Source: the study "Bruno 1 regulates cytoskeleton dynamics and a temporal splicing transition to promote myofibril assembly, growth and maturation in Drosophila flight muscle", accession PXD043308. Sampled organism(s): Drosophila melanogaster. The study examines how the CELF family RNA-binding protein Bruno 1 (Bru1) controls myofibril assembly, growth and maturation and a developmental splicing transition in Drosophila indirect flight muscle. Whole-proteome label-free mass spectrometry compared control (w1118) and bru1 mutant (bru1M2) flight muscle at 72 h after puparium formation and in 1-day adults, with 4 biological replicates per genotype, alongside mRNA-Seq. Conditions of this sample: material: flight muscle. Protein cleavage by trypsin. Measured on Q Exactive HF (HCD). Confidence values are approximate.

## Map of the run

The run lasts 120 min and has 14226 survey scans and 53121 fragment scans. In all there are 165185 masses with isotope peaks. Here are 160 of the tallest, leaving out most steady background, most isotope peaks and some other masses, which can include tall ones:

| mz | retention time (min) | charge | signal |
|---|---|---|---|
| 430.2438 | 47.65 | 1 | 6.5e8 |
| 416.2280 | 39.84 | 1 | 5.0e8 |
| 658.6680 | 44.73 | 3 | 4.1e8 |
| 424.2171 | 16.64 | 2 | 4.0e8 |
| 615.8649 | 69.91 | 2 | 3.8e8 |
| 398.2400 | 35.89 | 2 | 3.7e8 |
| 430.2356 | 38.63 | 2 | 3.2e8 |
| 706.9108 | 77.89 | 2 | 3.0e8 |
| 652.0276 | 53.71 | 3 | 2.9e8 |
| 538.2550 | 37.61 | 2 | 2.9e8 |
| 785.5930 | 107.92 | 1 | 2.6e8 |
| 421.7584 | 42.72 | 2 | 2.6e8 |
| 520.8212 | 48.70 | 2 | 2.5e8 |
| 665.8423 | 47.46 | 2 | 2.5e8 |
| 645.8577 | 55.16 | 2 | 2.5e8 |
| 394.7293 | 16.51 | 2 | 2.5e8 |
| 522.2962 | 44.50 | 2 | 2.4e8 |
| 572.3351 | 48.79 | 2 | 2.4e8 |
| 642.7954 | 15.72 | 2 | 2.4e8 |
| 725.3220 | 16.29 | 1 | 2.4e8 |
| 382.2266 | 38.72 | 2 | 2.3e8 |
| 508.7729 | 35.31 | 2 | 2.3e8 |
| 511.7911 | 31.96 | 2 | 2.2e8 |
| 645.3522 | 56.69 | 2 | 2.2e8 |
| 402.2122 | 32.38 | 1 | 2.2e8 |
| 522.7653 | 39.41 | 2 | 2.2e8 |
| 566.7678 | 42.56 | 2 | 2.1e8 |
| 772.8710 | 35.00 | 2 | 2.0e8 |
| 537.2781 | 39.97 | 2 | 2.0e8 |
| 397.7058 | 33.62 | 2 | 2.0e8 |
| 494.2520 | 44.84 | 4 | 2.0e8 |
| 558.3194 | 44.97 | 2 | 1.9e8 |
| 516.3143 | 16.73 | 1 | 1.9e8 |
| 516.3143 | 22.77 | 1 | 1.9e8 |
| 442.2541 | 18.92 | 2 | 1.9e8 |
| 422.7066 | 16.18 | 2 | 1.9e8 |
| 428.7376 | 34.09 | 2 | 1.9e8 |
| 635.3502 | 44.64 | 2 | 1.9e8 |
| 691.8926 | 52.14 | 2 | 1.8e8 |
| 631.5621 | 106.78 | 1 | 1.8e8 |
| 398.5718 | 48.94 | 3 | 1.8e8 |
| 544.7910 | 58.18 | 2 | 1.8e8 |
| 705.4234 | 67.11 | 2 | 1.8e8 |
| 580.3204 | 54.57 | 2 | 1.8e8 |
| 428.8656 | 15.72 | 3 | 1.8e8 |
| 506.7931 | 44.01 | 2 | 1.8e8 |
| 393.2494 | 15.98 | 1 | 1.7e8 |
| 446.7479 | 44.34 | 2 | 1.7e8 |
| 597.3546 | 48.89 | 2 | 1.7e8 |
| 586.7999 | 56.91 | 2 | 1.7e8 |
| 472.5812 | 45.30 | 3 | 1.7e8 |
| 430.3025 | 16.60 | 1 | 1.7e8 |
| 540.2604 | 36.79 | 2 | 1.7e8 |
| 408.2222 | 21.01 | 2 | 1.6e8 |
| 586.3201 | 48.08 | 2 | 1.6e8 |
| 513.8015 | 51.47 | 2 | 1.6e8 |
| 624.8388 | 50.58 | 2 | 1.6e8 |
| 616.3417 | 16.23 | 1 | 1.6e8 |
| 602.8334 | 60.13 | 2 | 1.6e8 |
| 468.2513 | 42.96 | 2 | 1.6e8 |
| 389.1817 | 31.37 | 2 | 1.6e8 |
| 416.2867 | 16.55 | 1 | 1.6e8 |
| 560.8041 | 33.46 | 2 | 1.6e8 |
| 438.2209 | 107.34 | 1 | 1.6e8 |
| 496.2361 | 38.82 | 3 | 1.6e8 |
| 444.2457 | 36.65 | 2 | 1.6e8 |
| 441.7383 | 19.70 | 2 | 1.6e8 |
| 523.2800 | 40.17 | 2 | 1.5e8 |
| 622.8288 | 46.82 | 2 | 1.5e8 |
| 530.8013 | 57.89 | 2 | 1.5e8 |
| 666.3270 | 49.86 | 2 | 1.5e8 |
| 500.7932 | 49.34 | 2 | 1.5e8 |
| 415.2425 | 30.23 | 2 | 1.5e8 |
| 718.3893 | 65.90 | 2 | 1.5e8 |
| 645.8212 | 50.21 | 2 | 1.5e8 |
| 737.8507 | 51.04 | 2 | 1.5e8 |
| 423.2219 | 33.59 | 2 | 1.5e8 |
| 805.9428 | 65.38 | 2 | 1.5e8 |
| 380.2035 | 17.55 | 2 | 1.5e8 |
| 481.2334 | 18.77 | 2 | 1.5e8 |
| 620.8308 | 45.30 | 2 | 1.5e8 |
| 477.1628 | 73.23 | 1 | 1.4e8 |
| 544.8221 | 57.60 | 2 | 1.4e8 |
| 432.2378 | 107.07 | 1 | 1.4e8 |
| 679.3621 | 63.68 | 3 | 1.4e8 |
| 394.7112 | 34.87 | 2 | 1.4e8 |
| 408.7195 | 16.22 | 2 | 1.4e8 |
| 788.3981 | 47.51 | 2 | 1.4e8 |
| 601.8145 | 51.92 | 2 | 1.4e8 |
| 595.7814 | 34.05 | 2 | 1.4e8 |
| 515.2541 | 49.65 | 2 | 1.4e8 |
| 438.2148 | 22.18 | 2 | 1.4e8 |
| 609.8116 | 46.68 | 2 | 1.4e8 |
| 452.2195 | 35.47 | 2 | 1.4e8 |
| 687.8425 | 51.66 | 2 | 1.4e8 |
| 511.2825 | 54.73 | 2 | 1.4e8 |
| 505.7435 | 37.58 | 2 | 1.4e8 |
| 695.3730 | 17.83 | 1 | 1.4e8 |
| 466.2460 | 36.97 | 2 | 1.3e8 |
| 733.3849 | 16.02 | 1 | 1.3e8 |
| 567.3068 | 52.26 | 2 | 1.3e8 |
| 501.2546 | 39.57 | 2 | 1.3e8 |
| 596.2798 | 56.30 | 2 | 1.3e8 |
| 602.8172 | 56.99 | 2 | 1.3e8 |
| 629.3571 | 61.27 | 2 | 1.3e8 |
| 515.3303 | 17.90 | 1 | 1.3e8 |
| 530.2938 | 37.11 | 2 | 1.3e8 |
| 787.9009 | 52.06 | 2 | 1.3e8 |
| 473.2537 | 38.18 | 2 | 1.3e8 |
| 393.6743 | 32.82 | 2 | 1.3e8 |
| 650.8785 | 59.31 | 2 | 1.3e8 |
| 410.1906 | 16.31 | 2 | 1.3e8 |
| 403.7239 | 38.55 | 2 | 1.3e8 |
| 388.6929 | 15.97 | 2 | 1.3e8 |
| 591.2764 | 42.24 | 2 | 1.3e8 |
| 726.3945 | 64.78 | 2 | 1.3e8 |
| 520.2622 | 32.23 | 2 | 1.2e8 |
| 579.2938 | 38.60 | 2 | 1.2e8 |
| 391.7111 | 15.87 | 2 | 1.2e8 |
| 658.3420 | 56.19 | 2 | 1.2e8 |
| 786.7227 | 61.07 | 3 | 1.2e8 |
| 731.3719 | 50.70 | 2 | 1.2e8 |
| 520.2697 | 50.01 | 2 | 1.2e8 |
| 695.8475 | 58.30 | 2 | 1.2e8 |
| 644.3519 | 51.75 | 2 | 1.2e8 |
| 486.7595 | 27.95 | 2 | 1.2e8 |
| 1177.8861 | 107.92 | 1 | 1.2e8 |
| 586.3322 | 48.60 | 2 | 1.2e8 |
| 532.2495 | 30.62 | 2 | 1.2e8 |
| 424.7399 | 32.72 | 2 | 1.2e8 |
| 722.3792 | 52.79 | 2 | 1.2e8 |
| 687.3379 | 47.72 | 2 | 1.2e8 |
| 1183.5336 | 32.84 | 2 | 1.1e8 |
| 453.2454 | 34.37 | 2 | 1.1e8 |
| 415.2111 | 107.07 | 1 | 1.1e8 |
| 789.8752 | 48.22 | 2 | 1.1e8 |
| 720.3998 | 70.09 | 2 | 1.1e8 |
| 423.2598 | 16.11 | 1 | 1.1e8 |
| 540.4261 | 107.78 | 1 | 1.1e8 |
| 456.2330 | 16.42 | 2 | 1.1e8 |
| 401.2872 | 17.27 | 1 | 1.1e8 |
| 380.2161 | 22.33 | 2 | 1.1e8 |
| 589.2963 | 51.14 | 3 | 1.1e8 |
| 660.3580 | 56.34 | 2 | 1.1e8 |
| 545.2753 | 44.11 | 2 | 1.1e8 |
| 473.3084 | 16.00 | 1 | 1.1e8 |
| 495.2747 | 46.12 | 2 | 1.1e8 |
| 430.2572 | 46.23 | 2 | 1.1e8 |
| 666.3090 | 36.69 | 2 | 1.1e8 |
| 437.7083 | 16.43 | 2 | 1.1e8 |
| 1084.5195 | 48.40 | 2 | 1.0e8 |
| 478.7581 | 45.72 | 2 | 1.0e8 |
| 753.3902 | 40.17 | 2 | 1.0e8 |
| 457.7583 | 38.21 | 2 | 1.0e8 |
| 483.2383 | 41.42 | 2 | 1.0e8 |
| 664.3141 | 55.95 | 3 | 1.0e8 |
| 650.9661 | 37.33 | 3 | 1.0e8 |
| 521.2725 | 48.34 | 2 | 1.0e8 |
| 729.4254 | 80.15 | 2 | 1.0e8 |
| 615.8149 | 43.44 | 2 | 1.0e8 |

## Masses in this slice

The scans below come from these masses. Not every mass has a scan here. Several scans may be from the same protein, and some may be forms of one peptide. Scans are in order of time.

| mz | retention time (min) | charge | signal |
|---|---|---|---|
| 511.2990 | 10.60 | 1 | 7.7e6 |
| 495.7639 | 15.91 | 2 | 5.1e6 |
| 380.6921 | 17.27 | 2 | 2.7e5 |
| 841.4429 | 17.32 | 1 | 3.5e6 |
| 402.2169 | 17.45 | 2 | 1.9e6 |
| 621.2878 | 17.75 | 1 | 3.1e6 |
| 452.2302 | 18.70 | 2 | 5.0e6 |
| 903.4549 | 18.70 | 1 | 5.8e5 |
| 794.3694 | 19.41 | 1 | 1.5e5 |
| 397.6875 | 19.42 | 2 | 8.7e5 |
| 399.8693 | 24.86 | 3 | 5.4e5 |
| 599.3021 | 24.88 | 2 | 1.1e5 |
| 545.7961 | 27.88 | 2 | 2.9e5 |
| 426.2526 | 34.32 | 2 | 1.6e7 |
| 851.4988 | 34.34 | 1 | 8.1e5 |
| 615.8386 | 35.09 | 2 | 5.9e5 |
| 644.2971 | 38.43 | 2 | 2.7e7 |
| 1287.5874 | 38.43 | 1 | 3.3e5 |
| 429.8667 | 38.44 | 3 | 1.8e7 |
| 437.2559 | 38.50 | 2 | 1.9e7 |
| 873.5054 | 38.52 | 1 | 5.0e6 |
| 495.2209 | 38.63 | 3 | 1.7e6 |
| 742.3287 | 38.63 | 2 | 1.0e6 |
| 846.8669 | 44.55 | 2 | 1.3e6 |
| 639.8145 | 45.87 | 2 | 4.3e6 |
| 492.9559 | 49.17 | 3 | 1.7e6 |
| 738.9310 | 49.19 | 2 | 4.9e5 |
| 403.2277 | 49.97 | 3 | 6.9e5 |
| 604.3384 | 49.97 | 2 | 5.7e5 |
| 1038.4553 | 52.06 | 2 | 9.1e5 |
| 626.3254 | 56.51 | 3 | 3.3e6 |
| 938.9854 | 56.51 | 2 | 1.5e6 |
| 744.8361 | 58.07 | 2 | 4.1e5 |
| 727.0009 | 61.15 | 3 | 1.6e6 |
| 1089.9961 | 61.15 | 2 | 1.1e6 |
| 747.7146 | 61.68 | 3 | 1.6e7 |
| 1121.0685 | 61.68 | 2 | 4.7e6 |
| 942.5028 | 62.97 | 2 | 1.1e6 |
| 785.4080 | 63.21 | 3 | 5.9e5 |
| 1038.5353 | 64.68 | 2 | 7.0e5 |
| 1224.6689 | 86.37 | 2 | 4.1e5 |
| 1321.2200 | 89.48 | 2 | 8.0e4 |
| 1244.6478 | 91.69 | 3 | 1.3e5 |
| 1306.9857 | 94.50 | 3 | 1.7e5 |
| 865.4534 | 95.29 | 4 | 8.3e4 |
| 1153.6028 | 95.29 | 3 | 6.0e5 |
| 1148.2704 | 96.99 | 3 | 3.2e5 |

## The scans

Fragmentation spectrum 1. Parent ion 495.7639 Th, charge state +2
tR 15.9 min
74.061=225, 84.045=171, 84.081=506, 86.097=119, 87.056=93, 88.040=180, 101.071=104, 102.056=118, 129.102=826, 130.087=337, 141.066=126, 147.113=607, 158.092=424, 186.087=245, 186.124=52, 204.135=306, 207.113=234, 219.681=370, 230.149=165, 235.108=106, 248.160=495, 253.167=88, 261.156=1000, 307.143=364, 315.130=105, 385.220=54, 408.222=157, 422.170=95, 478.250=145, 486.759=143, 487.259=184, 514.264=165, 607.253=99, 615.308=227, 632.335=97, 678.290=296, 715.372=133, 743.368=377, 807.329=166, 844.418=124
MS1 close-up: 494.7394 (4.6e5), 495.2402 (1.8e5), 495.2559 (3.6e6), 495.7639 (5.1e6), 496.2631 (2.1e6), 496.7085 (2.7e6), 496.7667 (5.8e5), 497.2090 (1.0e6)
Peak assignments:
147.113 y1
248.160 y2
385.220 b3
514.264 b4
615.308 b5
743.368 b6
844.418 b7
129.102 y1-H2O
130.087 y1-NH3
230.149 y2-H2O
253.167 b2-NH3
715.372 a6
486.759 parent-H2O²⁺
74.061 imm. T
84.045 imm. E-H2O
84.081 imm. K-NH3
86.097 imm. L/I
88.040 imm. D
101.071 imm. Q
102.056 imm. E
What it could be:
#1 IRDETQTK: confident
Protein: Dodeca-satellite-binding protein 1, isoform A (Dp1, Q7KN75)
Likely also present: NAEANADC(cam)K (2+), giving b2 186.087, y2 307.143, b3 315.130, y3 422.170, y5 607.253, y6 678.290, y7 807.329

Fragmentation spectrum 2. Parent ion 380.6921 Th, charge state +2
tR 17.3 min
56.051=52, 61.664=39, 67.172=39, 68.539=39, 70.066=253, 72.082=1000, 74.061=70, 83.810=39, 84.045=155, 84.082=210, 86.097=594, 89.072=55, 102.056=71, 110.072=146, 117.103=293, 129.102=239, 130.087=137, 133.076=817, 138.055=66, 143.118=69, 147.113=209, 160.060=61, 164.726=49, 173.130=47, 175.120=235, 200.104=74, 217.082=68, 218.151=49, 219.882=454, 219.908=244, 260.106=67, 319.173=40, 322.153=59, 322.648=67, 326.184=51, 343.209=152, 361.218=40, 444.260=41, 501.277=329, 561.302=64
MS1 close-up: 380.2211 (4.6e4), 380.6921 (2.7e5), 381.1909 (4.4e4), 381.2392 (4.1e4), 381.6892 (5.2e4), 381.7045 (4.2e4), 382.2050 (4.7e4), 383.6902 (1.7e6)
Peak assignments:
175.120 y1
343.209 y3
444.260 y4
501.277 y5
260.106 b2
326.184 y3-NH3
322.153 y6-H2O²⁺
322.648 y6-NH3²⁺
70.066 imm. P
72.082 imm. V
74.061 imm. T
What it could be:
#1 VC(cam)GTPAR: probable
Protein: Dodeca-satellite-binding protein 1, isoform A (Dp1, Q7KN75)

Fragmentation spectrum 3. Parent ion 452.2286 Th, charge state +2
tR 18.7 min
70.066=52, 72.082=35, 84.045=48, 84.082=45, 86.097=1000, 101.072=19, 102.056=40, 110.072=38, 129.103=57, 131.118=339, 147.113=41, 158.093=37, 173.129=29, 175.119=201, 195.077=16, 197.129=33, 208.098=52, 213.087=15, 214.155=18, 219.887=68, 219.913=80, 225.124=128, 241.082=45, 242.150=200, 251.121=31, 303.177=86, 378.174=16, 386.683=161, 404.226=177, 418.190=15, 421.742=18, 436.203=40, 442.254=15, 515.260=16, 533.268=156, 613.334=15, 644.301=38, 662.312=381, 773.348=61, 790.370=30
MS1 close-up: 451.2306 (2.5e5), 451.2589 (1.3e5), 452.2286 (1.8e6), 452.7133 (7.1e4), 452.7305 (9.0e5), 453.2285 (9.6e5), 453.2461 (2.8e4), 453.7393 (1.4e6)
Peak assignments:
175.119 y1
303.177 y3
404.226 y4
533.268 y5
662.312 y6
790.370 y7
242.150 b2
158.093 y1-NH3
515.260 y5-H2O
644.301 y6-H2O
773.348 y7-NH3
386.683 y7-H2O²⁺
225.124 b2-NH3
214.155 a2
84.045 imm. E-H2O
86.097 imm. L/I
101.072 imm. Q
102.056 imm. E
What it could be:
#1 LQEETGAR: confident
Protein: Dodeca-satellite-binding protein 1, isoform A (Dp1, Q7KN75)

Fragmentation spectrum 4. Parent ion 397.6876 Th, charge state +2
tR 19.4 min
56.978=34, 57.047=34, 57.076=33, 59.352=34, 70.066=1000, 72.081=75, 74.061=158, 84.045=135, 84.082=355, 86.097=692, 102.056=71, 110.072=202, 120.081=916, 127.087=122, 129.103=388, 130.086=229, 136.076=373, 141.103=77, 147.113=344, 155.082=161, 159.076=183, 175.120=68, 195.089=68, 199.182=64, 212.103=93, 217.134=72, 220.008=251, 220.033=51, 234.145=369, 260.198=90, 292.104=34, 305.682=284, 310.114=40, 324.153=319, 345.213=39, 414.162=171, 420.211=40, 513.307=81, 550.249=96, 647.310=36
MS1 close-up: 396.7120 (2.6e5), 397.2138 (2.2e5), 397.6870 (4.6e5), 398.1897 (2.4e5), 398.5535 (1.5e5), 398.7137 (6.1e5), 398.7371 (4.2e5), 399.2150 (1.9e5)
Peak assignments:
147.113 y1
234.145 y2
550.249 y5
324.153 y6²⁺
129.103 y1-H2O
130.086 y1-NH3
217.134 a2
212.103 int. PN
414.162 int. PNSD
70.066 imm. P
84.082 imm. K-NH3
120.081 imm. F
What it could be:
#1 FPNSDSK: confident
Protein: Dodeca-satellite-binding protein 1, isoform A (Dp1, Q7KN75)

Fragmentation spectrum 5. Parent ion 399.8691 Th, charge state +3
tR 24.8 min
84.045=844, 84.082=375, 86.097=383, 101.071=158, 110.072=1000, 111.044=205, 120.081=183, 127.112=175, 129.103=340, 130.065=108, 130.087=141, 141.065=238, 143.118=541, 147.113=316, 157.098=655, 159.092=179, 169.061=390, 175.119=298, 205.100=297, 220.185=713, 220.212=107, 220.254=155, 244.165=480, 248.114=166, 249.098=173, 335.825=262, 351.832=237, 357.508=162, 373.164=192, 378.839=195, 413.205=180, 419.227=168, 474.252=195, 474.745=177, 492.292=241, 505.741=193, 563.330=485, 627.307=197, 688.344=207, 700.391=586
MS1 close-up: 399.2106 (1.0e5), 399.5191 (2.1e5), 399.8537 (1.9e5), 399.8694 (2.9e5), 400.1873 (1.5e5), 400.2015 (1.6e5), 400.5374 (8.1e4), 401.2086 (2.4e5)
Peak assignments:
175.119 y1
492.292 y4
563.330 y5
700.391 y6
419.227 y7²⁺
474.745 y8-NH3²⁺
205.100 a2
84.045 imm. Q-NH3
101.071 imm. Q
110.072 imm. H
120.081 imm. F
What it could be:
#1 TMQHHAAVFR: confident
Protein: Succinate dehydrogenase [ubiquinone] flavoprotein subunit, mitochondrial (SdhA, Q94523)

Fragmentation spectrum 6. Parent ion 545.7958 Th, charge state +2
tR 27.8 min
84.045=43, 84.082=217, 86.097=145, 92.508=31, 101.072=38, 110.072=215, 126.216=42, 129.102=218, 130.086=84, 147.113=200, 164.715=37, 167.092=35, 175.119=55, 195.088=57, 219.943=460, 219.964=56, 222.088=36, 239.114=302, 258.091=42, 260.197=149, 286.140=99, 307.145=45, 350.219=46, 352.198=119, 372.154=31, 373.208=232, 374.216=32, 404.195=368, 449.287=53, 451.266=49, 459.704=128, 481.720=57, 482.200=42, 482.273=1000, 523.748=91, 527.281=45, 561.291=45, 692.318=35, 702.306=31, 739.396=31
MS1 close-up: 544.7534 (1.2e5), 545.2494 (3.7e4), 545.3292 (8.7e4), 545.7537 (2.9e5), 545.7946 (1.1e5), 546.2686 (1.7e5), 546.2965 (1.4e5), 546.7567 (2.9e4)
Peak assignments:
147.113 y1
307.145 y2
404.195 y3
739.396 y6
239.114 b2
352.198 b3
451.266 b4
129.102 y1-H2O
130.086 y1-NH3
350.219 int. HIV
449.287 int. IVHV
84.082 imm. K-NH3
86.097 imm. L/I
110.072 imm. H
What it could be:
#1 THIVHVPC(cam)K: confident
Protein: Dodeca-satellite-binding protein 1, isoform A (Dp1, Q7KN75)

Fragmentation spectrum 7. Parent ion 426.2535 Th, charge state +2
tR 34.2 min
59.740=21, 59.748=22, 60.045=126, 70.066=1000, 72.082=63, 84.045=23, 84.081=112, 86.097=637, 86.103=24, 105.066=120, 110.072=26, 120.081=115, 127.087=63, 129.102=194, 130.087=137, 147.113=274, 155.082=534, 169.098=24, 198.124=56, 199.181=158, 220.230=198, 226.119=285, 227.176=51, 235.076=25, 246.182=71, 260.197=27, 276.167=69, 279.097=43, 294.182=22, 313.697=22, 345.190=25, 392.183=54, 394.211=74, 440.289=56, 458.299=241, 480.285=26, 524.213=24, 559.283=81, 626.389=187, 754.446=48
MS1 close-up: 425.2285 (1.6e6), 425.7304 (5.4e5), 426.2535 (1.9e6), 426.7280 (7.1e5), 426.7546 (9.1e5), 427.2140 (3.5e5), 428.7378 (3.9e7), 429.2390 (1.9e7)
Peak assignments:
147.113 y1
260.197 y2
458.299 y4
626.389 y6
313.697 y6²⁺
754.446 y8
155.082 b2
226.119 b3
394.211 b5
129.102 y1-H2O
130.087 y1-NH3
440.289 y4-H2O
127.087 a2
198.124 a3
169.098 int. AP
480.285 int. PAPTL
70.066 imm. P
84.081 imm. K-NH3
86.097 imm. L/I
What it could be:
#1 PGAPAPTLK: confident
Protein: Succinate dehydrogenase [ubiquinone] flavoprotein subunit, mitochondrial (SdhA, Q94523)

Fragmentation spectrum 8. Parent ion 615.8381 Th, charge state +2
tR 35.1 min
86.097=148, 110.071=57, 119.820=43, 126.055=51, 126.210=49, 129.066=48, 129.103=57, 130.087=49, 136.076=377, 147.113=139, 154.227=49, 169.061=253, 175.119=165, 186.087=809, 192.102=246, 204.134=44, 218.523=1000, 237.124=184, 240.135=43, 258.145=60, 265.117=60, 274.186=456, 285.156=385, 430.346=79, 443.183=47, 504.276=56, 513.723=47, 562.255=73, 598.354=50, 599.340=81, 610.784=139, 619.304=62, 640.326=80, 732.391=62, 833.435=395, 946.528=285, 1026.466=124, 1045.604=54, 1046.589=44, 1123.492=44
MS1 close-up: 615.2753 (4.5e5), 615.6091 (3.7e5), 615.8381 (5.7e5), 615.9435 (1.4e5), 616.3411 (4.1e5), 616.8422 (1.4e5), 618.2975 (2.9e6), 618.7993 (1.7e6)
Peak assignments:
147.113 y1
204.134 y2
504.276 y4
619.304 y5
732.391 y6
833.435 y7
946.528 y8
1045.604 y9
186.087 b2
285.156 b3
129.103 y1-H2O
130.087 y1-NH3
169.061 b2-NH3
86.097 imm. L/I
What it could be:
#1 GQVITIDK(cam)DGK: likely
Protein: Succinate dehydrogenase [ubiquinone] flavoprotein subunit, mitochondrial (SdhA, Q94523), if the peptide is right

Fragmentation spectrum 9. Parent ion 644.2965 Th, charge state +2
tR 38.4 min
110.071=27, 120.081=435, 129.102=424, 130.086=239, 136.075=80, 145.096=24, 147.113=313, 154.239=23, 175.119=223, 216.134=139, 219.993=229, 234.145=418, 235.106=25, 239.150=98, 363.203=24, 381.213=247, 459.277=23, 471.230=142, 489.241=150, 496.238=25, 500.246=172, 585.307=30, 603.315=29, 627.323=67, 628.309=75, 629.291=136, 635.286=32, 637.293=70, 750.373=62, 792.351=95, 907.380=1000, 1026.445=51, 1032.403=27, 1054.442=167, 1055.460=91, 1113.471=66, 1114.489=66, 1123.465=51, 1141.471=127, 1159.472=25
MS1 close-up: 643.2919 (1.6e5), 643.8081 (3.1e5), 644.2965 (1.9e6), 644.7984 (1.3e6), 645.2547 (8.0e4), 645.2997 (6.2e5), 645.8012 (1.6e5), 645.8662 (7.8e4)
Peak assignments:
147.113 y1
234.145 y2
381.213 y3
496.238 y4
500.246 b4
629.291 b5
792.351 b6
907.380 b7
1054.442 b8
1141.471 b9
129.102 y1-H2O
130.086 y1-NH3
216.134 y2-H2O
363.203 y3-H2O
239.150 b2-NH3
1123.465 b9-H2O
1026.445 a8
635.286 parent-H2O²⁺
235.106 int. FS
120.081 imm. F
136.075 imm. Y
What it could be:
#1 VREDEYDFSK: confident
Protein: Succinate dehydrogenase [ubiquinone] flavoprotein subunit, mitochondrial (SdhA, Q94523)

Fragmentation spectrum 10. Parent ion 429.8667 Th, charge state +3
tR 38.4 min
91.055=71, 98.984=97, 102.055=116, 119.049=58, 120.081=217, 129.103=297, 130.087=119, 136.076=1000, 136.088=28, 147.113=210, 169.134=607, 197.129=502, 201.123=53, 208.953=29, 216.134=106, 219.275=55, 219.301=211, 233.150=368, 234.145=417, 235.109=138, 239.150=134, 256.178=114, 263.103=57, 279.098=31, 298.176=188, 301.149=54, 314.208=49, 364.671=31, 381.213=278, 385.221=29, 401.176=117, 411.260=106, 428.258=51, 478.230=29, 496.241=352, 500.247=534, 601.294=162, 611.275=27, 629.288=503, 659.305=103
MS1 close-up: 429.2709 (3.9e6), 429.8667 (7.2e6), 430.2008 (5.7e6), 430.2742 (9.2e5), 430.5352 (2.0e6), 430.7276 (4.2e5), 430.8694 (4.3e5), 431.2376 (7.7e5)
The same neutral mass as scan 9, in a different charge state and at about the same time. Shared peaks include that scan's b4, b5, y1, y2, y3 and y4.
Peak assignments:
147.113 y1
234.145 y2
381.213 y3
496.241 y4
659.305 y5
256.178 b2
385.221 b3
500.247 b4
629.288 b5
129.103 y1-H2O
130.087 y1-NH3
216.134 y2-H2O
478.230 y4-H2O
239.150 b2-NH3
120.081 b2-NH3²⁺
611.275 b5-H2O
601.294 a5
235.109 int. FS
263.103 int. DF
279.098 int. YD
401.176 int. RED
102.055 imm. E
136.076 imm. Y
What it could be:
#1 VREDEYDFSK: confident
Protein: Succinate dehydrogenase [ubiquinone] flavoprotein subunit, mitochondrial (SdhA, Q94523)

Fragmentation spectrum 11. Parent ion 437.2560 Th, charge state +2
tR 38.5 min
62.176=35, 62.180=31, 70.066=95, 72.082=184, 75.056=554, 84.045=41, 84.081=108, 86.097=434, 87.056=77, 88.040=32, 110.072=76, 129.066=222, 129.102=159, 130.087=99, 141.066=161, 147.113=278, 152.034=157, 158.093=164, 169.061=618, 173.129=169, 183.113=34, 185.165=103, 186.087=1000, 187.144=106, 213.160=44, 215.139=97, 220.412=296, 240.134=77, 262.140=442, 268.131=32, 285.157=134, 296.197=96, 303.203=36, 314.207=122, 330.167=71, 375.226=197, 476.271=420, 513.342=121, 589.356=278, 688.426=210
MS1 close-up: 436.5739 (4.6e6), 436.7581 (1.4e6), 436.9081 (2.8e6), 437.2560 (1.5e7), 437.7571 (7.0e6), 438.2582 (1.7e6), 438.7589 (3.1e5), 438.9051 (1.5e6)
Peak assignments:
147.113 y1
262.140 y2
375.226 y3
476.271 y4
589.356 y5
688.426 y6
186.087 b2
285.157 b3
129.102 y1-H2O
130.087 y1-NH3
169.061 b2-NH3
268.131 b3-NH3
158.093 a2
185.165 int. VI-CO
187.144 int. IT-CO
213.160 int. VI
215.139 int. IT
296.197 int. VIT-H2O
314.207 int. VIT
330.167 int. TID
72.082 imm. V
84.045 imm. Q-NH3
84.081 imm. K-NH3
86.097 imm. L/I
88.040 imm. D
What it could be:
#1 GQVITIDK: confident
Protein: Succinate dehydrogenase [ubiquinone] flavoprotein subunit, mitochondrial (SdhA, Q94523)

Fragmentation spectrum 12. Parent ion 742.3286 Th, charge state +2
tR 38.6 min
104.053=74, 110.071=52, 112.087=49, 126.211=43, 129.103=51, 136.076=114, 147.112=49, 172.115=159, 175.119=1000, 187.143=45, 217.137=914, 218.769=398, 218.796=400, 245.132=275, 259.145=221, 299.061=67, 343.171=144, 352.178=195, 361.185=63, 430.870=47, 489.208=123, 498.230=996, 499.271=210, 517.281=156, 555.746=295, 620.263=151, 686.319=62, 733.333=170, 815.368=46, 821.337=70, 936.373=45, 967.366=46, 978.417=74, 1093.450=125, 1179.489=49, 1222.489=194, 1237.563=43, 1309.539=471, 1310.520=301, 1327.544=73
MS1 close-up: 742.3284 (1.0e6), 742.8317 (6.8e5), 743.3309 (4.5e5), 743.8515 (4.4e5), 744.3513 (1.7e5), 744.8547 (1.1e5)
Peak assignments:
175.119 y1
361.185 y3
517.281 y4
352.178 y6²⁺
498.230 y8²⁺
555.746 y9²⁺
620.263 y10²⁺
245.132 b2
489.208 b4
967.366 b8
1309.539 b11
343.171 y3-H2O
499.271 y4-H2O
686.319 y6-NH3
815.368 y7-NH3
978.417 y8-NH3
1093.450 y9-NH3
1222.489 y10-NH3
217.137 a2
733.333 parent-H2O²⁺
104.053 imm. M
112.087 imm. R-NH3
136.076 imm. Y
What it could be:
#1 MIEDYEADRADR: confident
Protein: Dodeca-satellite-binding protein 1, isoform A (Dp1, Q7KN75)

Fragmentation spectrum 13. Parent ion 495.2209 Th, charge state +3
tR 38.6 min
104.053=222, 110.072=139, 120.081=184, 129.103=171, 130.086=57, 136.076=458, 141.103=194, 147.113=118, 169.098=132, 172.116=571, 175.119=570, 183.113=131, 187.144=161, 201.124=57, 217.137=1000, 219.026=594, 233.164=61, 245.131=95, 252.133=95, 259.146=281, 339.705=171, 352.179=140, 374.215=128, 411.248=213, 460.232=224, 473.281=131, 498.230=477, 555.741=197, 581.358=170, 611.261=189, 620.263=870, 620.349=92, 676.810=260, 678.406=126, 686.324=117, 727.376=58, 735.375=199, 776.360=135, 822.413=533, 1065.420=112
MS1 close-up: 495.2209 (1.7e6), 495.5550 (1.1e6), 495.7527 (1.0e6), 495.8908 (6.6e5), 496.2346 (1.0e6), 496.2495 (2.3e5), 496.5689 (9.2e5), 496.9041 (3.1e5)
Same neutral mass as scan 12, in a different charge state and at about the same time. Recurring here: scan 12's b2, y1, y6²⁺, y8²⁺, y9²⁺ and y10²⁺.
Peak assignments:
175.119 y1
259.146 y4²⁺
352.179 y6²⁺
498.230 y8²⁺
555.741 y9²⁺
620.263 y10²⁺
676.810 y11²⁺
245.131 b2
686.324 y6-NH3
611.261 y10-H2O²⁺
217.137 a2
104.053 imm. M
136.076 imm. Y
What it could be:
#1 MIEDYEADRADR: confident
Protein: Dodeca-satellite-binding protein 1, isoform A (Dp1, Q7KN75)

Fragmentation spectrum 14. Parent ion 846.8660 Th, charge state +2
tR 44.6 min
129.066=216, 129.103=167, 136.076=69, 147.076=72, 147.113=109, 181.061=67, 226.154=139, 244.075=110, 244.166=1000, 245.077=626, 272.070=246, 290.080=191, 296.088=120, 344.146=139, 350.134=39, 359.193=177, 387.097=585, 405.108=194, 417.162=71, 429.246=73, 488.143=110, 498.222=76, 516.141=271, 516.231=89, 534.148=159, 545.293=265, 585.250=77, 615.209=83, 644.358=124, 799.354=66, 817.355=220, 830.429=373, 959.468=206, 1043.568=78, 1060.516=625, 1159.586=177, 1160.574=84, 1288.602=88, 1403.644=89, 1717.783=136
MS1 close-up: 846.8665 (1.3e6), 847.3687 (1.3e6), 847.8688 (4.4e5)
Peak assignments:
147.113 y1
244.166 y2
359.193 y3
545.293 y5
644.358 y6
830.429 y8
959.468 y9
1060.516 y10
1159.586 y11
1403.644 y13
290.080 b2
405.108 b3
534.148 b4
129.103 y1-H2O
226.154 y2-H2O
272.070 b2-H2O
387.097 b3-H2O
516.141 b4-H2O
615.209 b5-H2O
245.077 int. DE
344.146 int. DEV
417.162 int. TEGE
What it could be:
#1 EC(cam)DEVTEGEVSVDPK: confident
Protein: Dodeca-satellite-binding protein 1, isoform A (Dp1, Q7KN75)

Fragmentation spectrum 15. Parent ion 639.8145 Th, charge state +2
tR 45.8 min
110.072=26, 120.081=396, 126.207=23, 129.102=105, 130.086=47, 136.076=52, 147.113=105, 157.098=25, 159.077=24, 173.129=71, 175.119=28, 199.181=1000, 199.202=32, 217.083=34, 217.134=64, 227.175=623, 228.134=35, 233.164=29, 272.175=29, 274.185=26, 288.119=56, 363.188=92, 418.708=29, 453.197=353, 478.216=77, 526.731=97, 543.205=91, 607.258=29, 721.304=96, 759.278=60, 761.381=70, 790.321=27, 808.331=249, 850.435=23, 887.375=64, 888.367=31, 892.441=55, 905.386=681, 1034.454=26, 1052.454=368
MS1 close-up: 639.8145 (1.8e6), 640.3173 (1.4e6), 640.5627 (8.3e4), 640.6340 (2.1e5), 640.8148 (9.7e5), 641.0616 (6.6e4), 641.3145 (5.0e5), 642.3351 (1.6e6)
Peak assignments:
147.113 y1
363.188 y3
478.216 y4
607.258 y5
721.304 y6
808.331 y7
905.386 y8
453.197 y8²⁺
1052.454 y9
526.731 y9²⁺
227.175 b2
129.102 y1-H2O
130.086 y1-NH3
790.321 y7-H2O
887.375 y8-H2O
888.367 y8-NH3
1034.454 y9-H2O
199.181 a2
217.083 int. DT
543.205 int. PSNED
120.081 imm. F
What it could be:
#1 IIFPSNEDTDK: confident
Protein: Dodeca-satellite-binding protein 1, isoform A (Dp1, Q7KN75)

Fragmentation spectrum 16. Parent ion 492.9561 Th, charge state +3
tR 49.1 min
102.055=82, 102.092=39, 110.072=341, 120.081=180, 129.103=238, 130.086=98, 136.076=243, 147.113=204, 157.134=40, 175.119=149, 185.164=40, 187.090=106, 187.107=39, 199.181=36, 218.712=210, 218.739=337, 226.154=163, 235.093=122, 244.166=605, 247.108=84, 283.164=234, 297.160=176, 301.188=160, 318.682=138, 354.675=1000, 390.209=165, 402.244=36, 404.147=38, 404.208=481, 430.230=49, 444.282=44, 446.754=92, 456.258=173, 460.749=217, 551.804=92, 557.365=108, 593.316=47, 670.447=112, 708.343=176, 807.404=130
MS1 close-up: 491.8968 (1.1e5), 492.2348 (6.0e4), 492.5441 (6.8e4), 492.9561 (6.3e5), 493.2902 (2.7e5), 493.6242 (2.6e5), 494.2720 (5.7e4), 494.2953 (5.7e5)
Peak assignments:
147.113 y1
244.166 y2
444.282 y4
557.365 y5
670.447 y6
456.258 b4
593.316 b5
297.160 b5²⁺
708.343 b6
354.675 b6²⁺
807.404 b7
404.208 b7²⁺
460.749 b8²⁺
129.103 y1-H2O
130.086 y1-NH3
226.154 y2-H2O
551.804 b10-H2O²⁺
110.072 imm. H
What it could be:
#1 LRADHDVIISLPK: confident
Protein: Dodeca-satellite-binding protein 1, isoform A (Dp1, Q7KN75)

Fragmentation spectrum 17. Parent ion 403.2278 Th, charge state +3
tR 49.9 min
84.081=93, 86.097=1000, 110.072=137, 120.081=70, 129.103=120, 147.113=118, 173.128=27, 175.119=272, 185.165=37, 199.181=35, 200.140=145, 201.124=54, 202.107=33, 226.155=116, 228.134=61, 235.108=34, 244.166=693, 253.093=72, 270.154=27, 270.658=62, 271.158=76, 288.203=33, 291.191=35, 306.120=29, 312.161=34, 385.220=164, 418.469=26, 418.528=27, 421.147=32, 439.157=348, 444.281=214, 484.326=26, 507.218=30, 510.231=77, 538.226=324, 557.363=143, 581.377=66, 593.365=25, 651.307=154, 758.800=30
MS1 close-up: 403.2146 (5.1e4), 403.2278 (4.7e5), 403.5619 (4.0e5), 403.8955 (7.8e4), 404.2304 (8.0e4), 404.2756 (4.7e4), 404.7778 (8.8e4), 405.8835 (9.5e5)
Against scan 16, the neutral mass is about 269.18 Da lighter. Shared peaks include scan 16's y1, y2, y4 and y5. Moved by the same mass: scan 16's b6 to 439.157 (b4 here), b7 to 538.226 (b5 here).
Peak assignments:
147.113 y1
244.166 y2
444.281 y4
557.363 y5
439.157 b4
538.226 b5
651.307 b6
129.103 y1-H2O
226.155 y2-H2O
306.120 b3-H2O
421.147 b4-H2O
510.231 a5
173.128 int. IS-CO
201.124 int. IS
253.093 int. DH
84.081 imm. K-NH3
86.097 imm. L/I
110.072 imm. H
What it could be:
#1 ADHDVIISLPK: confident
Protein: Dodeca-satellite-binding protein 1, isoform A (Dp1, Q7KN75)

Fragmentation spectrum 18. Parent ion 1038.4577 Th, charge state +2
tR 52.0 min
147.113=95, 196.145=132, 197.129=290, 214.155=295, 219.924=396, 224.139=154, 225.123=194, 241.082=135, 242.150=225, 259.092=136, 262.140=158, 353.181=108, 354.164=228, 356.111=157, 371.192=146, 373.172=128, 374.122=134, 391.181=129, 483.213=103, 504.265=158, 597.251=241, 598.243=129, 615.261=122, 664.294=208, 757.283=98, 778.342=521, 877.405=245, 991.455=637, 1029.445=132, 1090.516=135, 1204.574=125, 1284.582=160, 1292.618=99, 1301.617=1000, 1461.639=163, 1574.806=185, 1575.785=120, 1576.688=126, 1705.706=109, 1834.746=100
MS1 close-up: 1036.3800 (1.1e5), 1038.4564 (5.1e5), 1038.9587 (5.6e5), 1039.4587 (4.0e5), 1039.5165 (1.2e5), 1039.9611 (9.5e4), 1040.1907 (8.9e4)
Peak assignments:
147.113 y1
262.140 y2
391.181 y3
504.265 y4
664.294 y5
778.342 y6
877.405 y7
991.455 y8
1090.516 y9
1204.574 y10
1301.617 y11
1461.639 y12
1576.688 y13
1705.706 y14
1834.746 y15
242.150 b2
371.192 b3
615.261 b5
373.172 y3-H2O
1284.582 y11-NH3
224.139 b2-H2O
225.123 b2-NH3
353.181 b3-H2O
354.164 b3-NH3
483.213 b4-NH3
597.251 b5-H2O
598.243 b5-NH3
757.283 b6-H2O
214.155 a2
1029.445 parent-H2O²⁺
241.082 int. EE-H2O
259.092 int. EE
356.111 int. EED-H2O
374.122 int. EED
What it could be:
#1 QLEEDC(cam)PNVNVNC(cam)LEDK: confident
Protein: Dodeca-satellite-binding protein 1, isoform A (Dp1, Q7KN75)

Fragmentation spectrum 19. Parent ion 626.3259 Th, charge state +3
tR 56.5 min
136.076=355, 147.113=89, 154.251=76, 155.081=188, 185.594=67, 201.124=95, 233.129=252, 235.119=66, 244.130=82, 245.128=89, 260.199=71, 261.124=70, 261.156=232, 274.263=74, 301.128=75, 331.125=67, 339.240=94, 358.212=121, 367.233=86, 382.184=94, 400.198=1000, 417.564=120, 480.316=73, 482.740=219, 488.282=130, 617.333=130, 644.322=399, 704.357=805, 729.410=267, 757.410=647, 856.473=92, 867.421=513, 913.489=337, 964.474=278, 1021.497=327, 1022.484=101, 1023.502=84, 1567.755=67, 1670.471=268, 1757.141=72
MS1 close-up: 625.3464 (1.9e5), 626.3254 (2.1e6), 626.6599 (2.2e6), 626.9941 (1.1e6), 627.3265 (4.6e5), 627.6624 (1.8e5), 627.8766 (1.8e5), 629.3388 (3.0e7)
Peak assignments:
147.113 y1
261.156 y2
488.282 y4
617.333 y5
704.357 y6
867.421 y7
964.474 y8
482.740 y8²⁺
1021.497 y9
400.198 b3
644.322 b5
757.410 b6
856.473 b7
913.489 b8
244.130 y2-NH3
245.128 b2-H2O
382.184 b3-H2O
729.410 a6
155.081 int. GP
233.129 int. PY-CO
235.119 int. HP
261.124 int. PY
301.128 int. YH
331.125 int. SEN
358.212 int. PFI
367.233 int. IVGP
136.076 imm. Y
What it could be:
#1 VYHPFIVGPYSENLNK: confident
Protein: Dodeca-satellite-binding protein 1, isoform A (Dp1, Q7KN75)

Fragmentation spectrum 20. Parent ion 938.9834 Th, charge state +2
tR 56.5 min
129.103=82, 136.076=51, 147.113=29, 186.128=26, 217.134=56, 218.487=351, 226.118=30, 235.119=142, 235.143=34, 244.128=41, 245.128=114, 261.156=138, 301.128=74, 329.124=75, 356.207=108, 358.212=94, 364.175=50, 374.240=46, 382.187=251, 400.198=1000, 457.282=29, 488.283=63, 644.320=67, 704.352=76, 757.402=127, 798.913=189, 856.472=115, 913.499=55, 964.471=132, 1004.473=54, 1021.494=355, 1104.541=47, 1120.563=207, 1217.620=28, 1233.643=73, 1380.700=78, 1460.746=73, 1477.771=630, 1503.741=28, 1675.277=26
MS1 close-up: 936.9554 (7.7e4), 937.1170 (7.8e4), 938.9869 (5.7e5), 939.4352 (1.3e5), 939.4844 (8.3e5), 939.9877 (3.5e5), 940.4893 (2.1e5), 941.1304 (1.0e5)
The same neutral mass as scan 19, in a different charge state and at about the same time. Shared peaks include scan 19's b7, b8, y1, y2, y4, y6, y8 and y9.
Peak assignments:
147.113 y1
261.156 y2
374.240 y3
488.283 y4
704.352 y6
964.471 y8
1021.494 y9
1120.563 y10
1233.643 y11
1477.771 y13
400.198 b3
644.320 b5
757.402 b6
856.472 b7
913.499 b8
129.103 y1-H2O
244.128 y2-NH3
1004.473 y9-NH3
1460.746 y13-NH3
798.913 y14-H2O²⁺
245.128 b2-H2O
382.187 b3-H2O
235.143 a2
235.119 int. HP
301.128 int. YH
358.212 int. PFI
457.282 int. PFIV
136.076 imm. Y
What it could be:
#1 VYHPFIVGPYSENLNK: confident
Protein: Dodeca-satellite-binding protein 1, isoform A (Dp1, Q7KN75)

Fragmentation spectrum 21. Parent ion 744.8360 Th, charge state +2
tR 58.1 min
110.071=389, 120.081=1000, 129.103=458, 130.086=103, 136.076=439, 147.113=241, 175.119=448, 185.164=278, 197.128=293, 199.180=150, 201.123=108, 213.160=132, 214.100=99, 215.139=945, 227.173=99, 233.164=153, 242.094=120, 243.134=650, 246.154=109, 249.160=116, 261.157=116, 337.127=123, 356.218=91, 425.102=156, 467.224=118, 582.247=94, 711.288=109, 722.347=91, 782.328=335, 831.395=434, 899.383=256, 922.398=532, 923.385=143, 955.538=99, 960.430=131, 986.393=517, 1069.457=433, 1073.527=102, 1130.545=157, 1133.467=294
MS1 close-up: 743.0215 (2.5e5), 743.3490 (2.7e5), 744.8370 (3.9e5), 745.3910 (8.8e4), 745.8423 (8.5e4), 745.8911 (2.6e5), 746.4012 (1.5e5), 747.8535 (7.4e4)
Peak assignments:
175.119 y1
467.224 y3
582.247 y4
711.288 y5
782.328 y6
986.393 y8
1133.467 y9
243.134 b2
356.218 b3
1069.457 y9-CH4SO
215.139 a2
199.180 int. LL-CO
227.173 int. LL
233.164 int. LF-CO
261.157 int. LF
120.081 imm. F
136.076 imm. Y
What it could be:
#1 ELLFGM(ox)AEDYER: confident
Protein: Dodeca-satellite-binding protein 1, isoform A (Dp1, Q7KN75)

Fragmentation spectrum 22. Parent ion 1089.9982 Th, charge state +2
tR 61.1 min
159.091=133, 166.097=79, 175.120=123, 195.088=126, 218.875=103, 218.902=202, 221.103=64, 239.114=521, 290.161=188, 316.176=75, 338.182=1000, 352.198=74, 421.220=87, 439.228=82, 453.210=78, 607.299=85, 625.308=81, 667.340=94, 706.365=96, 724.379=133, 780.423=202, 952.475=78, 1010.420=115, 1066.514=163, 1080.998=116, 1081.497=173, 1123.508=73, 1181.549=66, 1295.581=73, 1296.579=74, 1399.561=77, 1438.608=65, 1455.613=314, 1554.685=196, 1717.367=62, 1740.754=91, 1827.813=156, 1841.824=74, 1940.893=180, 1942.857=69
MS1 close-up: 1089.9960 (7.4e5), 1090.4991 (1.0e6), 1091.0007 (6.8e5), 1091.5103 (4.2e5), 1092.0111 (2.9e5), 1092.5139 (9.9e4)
Peak assignments:
175.120 y1
338.182 y2
453.210 y3
667.340 y5
780.423 y6
952.475 y8
1066.514 y9
1181.549 y10
1295.581 y11
1455.613 y12
1554.685 y13
1740.754 y14
1827.813 y15
1940.893 y16
239.114 b2
352.198 b3
439.228 b4
625.308 b5
724.379 b6
1399.561 b12
1841.824 b16
1438.608 y12-NH3
221.103 b2-H2O
421.220 b4-H2O
607.299 b5-H2O
706.365 b6-H2O
1080.998 parent-H2O²⁺
1081.497 parent-NH3²⁺
159.091 imm. W
1296.579 y11 M+1
What it could be:
#1 HTLSWVC(cam)NDNGDITLDYR: confident
Protein: Succinate dehydrogenase [ubiquinone] flavoprotein subunit, mitochondrial (SdhA, Q94523)

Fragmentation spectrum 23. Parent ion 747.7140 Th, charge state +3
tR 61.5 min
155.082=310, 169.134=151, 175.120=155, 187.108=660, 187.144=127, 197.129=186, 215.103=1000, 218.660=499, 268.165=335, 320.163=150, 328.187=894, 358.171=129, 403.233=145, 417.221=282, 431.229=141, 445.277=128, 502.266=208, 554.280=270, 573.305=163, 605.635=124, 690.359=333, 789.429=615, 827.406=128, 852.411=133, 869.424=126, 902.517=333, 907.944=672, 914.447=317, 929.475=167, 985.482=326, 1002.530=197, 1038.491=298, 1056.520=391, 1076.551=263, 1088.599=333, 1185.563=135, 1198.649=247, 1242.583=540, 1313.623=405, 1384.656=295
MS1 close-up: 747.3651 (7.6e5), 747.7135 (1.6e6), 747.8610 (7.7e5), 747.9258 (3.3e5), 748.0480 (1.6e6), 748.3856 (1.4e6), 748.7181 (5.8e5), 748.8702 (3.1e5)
Peak assignments:
175.120 y1
417.221 y4
554.280 y5
827.406 y8
914.447 y9
985.482 y10
1056.520 y11
1185.563 y12
1242.583 y13
1313.623 y14
1384.656 y15
907.944 y19²⁺
215.103 b2
328.187 b3
187.108 a2
155.082 int. PG
169.134 int. VP-CO
197.129 int. VP
268.165 int. PGL
431.229 int. PGLY
502.266 int. PGLYA
573.305 int. PGLYAA
What it could be:
#1 DVIVPGLYAAGEAASSSVHGANR: confident
Protein: Succinate dehydrogenase [ubiquinone] flavoprotein subunit, mitochondrial (SdhA, Q94523)

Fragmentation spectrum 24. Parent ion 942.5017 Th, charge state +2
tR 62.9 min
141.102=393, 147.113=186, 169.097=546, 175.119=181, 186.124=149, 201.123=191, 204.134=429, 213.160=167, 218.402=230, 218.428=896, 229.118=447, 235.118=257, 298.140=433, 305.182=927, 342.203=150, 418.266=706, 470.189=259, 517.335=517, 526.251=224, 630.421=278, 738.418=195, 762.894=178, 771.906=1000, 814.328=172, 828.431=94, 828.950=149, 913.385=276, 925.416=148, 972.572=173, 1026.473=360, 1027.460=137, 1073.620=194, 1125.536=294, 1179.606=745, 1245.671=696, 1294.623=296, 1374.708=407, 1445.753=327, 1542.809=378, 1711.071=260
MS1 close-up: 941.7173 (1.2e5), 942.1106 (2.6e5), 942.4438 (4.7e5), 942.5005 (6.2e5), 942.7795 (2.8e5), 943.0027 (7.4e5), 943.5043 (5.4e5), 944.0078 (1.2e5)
Peak assignments:
147.113 y1
204.134 y2
305.182 y3
418.266 y4
517.335 y5
630.421 y6
972.572 y9
1073.620 y10
1245.671 y12
1374.708 y13
1445.753 y14
1542.809 y15
771.906 y15²⁺
229.118 b2
342.203 b3
1026.473 b10
186.124 y2-H2O
762.894 y15-H2O²⁺
201.123 a2
141.102 int. PA-CO
169.097 int. PA
213.160 int. VI
298.140 int. PAE
470.189 int. PAEGD
What it could be:
#1 IDLPAEGDTNEVIVITGK: confident
Protein: Dodeca-satellite-binding protein 1, isoform A (Dp1, Q7KN75)

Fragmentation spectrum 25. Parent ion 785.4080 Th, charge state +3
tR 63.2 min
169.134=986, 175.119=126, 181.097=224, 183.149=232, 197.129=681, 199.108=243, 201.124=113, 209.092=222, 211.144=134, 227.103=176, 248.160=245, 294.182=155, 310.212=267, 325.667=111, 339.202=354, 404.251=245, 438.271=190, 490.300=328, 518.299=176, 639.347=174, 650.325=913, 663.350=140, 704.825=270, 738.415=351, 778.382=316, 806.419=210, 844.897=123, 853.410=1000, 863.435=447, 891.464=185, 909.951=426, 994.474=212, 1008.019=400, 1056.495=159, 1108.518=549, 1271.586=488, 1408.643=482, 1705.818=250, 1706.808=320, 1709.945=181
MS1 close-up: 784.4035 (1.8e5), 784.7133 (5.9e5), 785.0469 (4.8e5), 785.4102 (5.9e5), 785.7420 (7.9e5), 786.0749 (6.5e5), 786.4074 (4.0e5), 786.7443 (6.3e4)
Peak assignments:
175.119 y1
650.325 y5
325.667 y5²⁺
806.419 y7
863.435 y8
994.474 y9
1108.518 y10
1271.586 y11
1408.643 y12
704.825 y12²⁺
1705.818 y15
853.410 y15²⁺
909.951 y16²⁺
1008.019 y18²⁺
227.103 b2
844.897 y15-NH3²⁺
209.092 b2-H2O
518.299 b5-H2O
199.108 a2
169.134 int. PV-CO
183.149 int. PI-CO
197.129 int. PV
201.124 int. TV
211.144 int. PI
310.212 int. IPV
1706.808 y15 M+1
What it could be:
#1 EPIPVLPTVHYNMGGVPTNYR: confident
Protein: Succinate dehydrogenase [ubiquinone] flavoprotein subunit, mitochondrial (SdhA, Q94523)

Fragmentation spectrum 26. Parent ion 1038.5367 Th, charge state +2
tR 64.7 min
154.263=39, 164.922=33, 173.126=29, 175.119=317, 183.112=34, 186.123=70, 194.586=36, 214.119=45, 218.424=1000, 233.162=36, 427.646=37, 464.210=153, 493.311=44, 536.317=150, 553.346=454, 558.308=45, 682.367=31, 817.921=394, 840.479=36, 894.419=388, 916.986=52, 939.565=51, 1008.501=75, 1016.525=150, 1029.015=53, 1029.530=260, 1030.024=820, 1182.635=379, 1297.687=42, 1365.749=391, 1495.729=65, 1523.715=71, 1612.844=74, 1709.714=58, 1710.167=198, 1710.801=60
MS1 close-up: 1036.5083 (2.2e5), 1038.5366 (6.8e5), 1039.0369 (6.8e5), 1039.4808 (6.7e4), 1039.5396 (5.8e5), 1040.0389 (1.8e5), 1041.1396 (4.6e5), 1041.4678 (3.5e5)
Peak assignments:
175.119 y1
553.346 y5
939.565 y9
1182.635 y11
1297.687 y12
1612.844 y15
214.119 b2
464.210 b4
894.419 b8
1523.715 b14
536.317 y5-NH3
186.123 a2
1495.729 a14
1029.530 parent-H2O²⁺
1030.024 parent-NH3²⁺
What it could be:
#1 NVIDTTLDNEVSTVPPAIR with a sodium ion in place of a proton (+21.982 Da); the site is not settled: possible
Protein: Succinate dehydrogenase [ubiquinone] flavoprotein subunit, mitochondrial (SdhA, Q94523), if the peptide is right

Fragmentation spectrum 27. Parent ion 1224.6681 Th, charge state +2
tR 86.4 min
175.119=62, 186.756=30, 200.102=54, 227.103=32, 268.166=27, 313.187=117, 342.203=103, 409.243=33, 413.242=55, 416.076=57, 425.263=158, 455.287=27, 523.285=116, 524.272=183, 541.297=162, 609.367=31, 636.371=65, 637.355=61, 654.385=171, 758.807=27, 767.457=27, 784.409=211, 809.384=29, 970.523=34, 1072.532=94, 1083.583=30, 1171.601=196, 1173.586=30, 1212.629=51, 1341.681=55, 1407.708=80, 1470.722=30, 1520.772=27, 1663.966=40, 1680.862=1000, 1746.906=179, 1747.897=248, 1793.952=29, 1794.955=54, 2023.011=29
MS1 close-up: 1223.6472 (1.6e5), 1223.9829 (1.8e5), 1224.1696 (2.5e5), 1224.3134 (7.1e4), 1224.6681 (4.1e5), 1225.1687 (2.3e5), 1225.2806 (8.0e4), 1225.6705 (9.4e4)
Peak assignments:
175.119 y1
425.263 y3
784.409 y6
970.523 y8
1083.583 y9
1212.629 y10
1341.681 y11
1470.722 y12
1680.862 y14
1793.952 y15
200.102 b2
313.187 b3
541.297 b5
654.385 b6
767.457 b7
409.243 b4-NH3
523.285 b5-H2O
524.272 b5-NH3
636.371 b6-H2O
637.355 b6-NH3
342.203 int. LLD
413.242 int. ALLD
455.287 int. LLDL
1794.955 y15 M+1
What it could be:
#1 QALLDLIPIEEELSVPFDLHR selected as M+1: confident
Protein: Dodeca-satellite-binding protein 1, isoform A (Dp1, Q7KN75)

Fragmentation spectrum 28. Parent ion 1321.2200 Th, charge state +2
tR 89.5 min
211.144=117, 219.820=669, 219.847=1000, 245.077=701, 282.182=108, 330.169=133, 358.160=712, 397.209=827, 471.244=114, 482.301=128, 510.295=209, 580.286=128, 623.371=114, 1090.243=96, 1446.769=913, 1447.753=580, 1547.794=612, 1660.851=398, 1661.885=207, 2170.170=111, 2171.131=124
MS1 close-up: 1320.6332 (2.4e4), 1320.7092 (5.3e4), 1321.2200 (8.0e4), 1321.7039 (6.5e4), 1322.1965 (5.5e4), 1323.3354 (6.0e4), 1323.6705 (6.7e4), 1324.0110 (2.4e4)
Peak assignments: no assignments
What it could be: no reliable match

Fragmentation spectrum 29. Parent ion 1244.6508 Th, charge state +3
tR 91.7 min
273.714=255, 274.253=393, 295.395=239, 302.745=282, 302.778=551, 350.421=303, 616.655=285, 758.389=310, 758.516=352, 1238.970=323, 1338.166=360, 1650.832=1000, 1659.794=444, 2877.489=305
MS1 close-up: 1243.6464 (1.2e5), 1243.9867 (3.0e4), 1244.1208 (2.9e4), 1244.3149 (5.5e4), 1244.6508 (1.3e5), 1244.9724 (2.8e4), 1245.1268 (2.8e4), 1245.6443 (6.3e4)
Peak assignments: no assignments
What it could be: not identified

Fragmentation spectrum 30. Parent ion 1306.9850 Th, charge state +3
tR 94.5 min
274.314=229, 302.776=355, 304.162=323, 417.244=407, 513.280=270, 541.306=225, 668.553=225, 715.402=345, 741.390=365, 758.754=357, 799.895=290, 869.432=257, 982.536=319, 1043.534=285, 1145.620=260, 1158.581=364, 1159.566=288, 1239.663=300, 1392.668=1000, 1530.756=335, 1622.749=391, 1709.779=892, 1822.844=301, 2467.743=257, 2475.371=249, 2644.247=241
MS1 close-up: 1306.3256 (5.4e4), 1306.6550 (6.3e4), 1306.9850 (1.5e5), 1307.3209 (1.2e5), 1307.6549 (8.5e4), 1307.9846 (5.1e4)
Peak assignments:
304.162 y2
417.244 y3
715.402 y6
1043.534 y9
1158.581 y10
1392.668 y12
1622.749 y14
1709.779 y15
513.280 b4
741.390 b6
869.432 b7
982.536 b8
1239.663 b11
799.895 b14²⁺
What it could be:
#1 RNELIDQLSGLDDELADVVISTESFDNVDNALIER selected as M+1: probable
Protein: Ribosome-releasing factor 2, mitochondrial (mRRF2, Q9VCX4)

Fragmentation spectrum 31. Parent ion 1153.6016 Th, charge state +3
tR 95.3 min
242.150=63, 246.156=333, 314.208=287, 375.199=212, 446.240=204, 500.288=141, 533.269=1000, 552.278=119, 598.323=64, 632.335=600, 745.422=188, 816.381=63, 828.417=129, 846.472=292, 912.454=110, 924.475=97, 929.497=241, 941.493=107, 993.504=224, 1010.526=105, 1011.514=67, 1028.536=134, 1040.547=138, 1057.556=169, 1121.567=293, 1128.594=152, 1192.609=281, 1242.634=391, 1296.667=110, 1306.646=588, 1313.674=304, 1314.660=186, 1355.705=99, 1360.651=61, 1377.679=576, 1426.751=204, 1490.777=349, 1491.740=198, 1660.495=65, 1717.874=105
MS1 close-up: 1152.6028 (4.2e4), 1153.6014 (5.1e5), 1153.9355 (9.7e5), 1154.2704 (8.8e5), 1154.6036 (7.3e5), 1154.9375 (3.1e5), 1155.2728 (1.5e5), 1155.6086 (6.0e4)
Peak assignments:
246.156 y2
375.199 y3
446.240 y4
533.269 y5
632.335 y6
745.422 y7
846.472 y8
993.504 y9
1121.567 y10
1192.609 y11
1306.646 y12
1377.679 y13
1490.777 y14
1717.874 y16
314.208 b3
500.288 b4
816.381 b7
1028.536 b9
552.278 y10-H2O²⁺
1360.651 y13-NH3
1313.674 y24-NH3²⁺
912.454 b8-NH3
1010.526 b9-H2O
1011.514 b9-NH3
242.150 int. LQ
What it could be:
#1 SLIWNSDLVETLELQNLLANAQM(ox)TIVSAEAR: confident
Protein: Succinate dehydrogenase [ubiquinone] flavoprotein subunit, mitochondrial (SdhA, Q94523)

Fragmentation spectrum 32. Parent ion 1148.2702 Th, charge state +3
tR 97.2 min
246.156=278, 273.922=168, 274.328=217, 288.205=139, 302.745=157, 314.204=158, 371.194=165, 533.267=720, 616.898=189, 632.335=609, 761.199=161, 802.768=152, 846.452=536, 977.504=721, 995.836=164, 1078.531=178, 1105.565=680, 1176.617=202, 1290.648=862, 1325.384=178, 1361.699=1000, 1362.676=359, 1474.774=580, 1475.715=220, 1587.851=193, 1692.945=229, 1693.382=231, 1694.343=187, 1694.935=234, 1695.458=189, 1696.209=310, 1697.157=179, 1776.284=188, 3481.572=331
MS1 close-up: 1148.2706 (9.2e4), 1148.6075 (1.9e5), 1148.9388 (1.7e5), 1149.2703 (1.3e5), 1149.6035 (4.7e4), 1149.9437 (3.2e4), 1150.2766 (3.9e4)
Relative to scan 31, the neutral mass is about 15.99 Da lighter. Recurring here: scan 31's b3, y2, y5 and y6. Shifted by that mass: scan 31's y9 to 977.504, y10 to 1105.565, y11 to 1176.617, y12 to 1290.648, y13 to 1361.699.
Peak assignments:
246.156 y2
533.267 y5
632.335 y6
977.504 y9
1105.565 y10
1176.617 y11
1290.648 y12
1361.699 y13
1474.774 y14
1587.851 y15
314.204 b3
371.194 int. ELQ
What it could be:
#1 SLIWNSDLVETLELQNLLANAQMTIVSAEAR: probable
Protein: Succinate dehydrogenase [ubiquinone] flavoprotein subunit, mitochondrial (SdhA, Q94523)

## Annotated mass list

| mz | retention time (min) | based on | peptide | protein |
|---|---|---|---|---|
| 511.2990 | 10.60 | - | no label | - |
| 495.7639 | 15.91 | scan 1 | IRDETQTK | Dp1 |
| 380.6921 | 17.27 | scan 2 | VC(cam)GTPAR | Dp1 |
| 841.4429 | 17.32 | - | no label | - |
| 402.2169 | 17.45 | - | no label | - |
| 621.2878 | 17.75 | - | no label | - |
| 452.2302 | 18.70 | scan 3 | LQEETGAR | Dp1 |
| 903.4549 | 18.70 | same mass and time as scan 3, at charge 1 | LQEETGAR | Dp1 |
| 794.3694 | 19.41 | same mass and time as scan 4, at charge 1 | FPNSDSK | Dp1 |
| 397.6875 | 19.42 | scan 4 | FPNSDSK | Dp1 |
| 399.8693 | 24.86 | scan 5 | TMQHHAAVFR | SdhA |
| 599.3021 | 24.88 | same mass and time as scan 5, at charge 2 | TMQHHAAVFR | SdhA |
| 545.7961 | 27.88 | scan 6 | THIVHVPC(cam)K | Dp1 |
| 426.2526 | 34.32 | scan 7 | PGAPAPTLK | SdhA |
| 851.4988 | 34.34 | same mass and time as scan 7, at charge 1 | PGAPAPTLK | SdhA |
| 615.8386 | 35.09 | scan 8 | GQVITIDK(cam)DGK (uncertain) | SdhA, if the peptide is right |
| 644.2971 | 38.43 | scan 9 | VREDEYDFSK | SdhA |
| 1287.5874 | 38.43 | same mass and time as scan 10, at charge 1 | VREDEYDFSK | SdhA |
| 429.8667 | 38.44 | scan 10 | VREDEYDFSK | SdhA |
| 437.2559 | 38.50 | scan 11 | GQVITIDK | SdhA |
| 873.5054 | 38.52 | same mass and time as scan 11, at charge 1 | GQVITIDK | SdhA |
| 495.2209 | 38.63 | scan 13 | MIEDYEADRADR | Dp1 |
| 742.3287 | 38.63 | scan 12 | MIEDYEADRADR | Dp1 |
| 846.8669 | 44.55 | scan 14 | EC(cam)DEVTEGEVSVDPK | Dp1 |
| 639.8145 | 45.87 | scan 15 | IIFPSNEDTDK | Dp1 |
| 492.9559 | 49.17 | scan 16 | LRADHDVIISLPK | Dp1 |
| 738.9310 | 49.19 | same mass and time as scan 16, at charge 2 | LRADHDVIISLPK | Dp1 |
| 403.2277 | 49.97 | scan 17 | ADHDVIISLPK | Dp1 |
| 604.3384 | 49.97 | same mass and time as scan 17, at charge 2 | ADHDVIISLPK | Dp1 |
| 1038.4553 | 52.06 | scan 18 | QLEEDC(cam)PNVNVNC(cam)LEDK | Dp1 |
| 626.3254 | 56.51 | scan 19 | VYHPFIVGPYSENLNK | Dp1 |
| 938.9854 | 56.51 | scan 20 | VYHPFIVGPYSENLNK | Dp1 |
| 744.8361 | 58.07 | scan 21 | ELLFGM(ox)AEDYER | Dp1 |
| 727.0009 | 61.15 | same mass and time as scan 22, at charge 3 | HTLSWVC(cam)NDNGDITLDYR | SdhA |
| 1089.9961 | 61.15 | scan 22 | HTLSWVC(cam)NDNGDITLDYR | SdhA |
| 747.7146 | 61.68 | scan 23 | DVIVPGLYAAGEAASSSVHGANR | SdhA |
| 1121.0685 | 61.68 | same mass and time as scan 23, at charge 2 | DVIVPGLYAAGEAASSSVHGANR | SdhA |
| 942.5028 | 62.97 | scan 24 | IDLPAEGDTNEVIVITGK | Dp1 |
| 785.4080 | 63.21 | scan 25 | EPIPVLPTVHYNMGGVPTNYR | SdhA |
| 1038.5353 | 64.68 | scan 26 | NVIDTTLDNEVSTVPPAIR + a sodium ion in place of a proton (+21.982 Da) (site open) (only a guess) | SdhA, if the peptide is right |
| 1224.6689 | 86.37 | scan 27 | QALLDLIPIEEELSVPFDLHR selected as M+1 | Dp1 |
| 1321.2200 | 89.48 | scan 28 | no label | - |
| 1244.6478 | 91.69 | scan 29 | no label | - |
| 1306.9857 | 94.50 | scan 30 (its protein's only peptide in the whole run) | RNELIDQLSGLDDELADVVISTESFDNVDNALIER selected as M+1 | mRRF2 (rests on one peptide) |
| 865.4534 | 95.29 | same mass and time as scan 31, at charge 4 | SLIWNSDLVETLELQNLLANAQM(ox)TIVSAEAR | SdhA |
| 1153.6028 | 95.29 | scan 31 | SLIWNSDLVETLELQNLLANAQM(ox)TIVSAEAR | SdhA |
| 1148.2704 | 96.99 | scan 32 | SLIWNSDLVETLELQNLLANAQMTIVSAEAR | SdhA |

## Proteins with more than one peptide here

- Scans 1, 2, 3, 4, 6, 12, 13, 14, 15, 16, 17, 18, 19, 20, 21, 24 and 27: 15 peptides of Dodeca-satellite-binding protein 1, isoform A (Dp1, Q7KN75). These scans cover residues 95-103, 250-273, 407-423, 622-647, 705-711, 776-786, 811-825, 986-1006, 1041-1047, 1058-1069, 1099-1111 and 1206-1217 of its 1301 residues.
- Scans 5, 7, 9, 10, 11, 22, 23, 25, 31 and 32: 8 peptides of Succinate dehydrogenase [ubiquinone] flavoprotein subunit, mitochondrial (SdhA, Q94523). These scans cover residues 395-423, 427-449, 475-483, 516-525, 553-583, 597-606 and 623-640 of its 661 residues. Scans 8 and 26 may belong here too.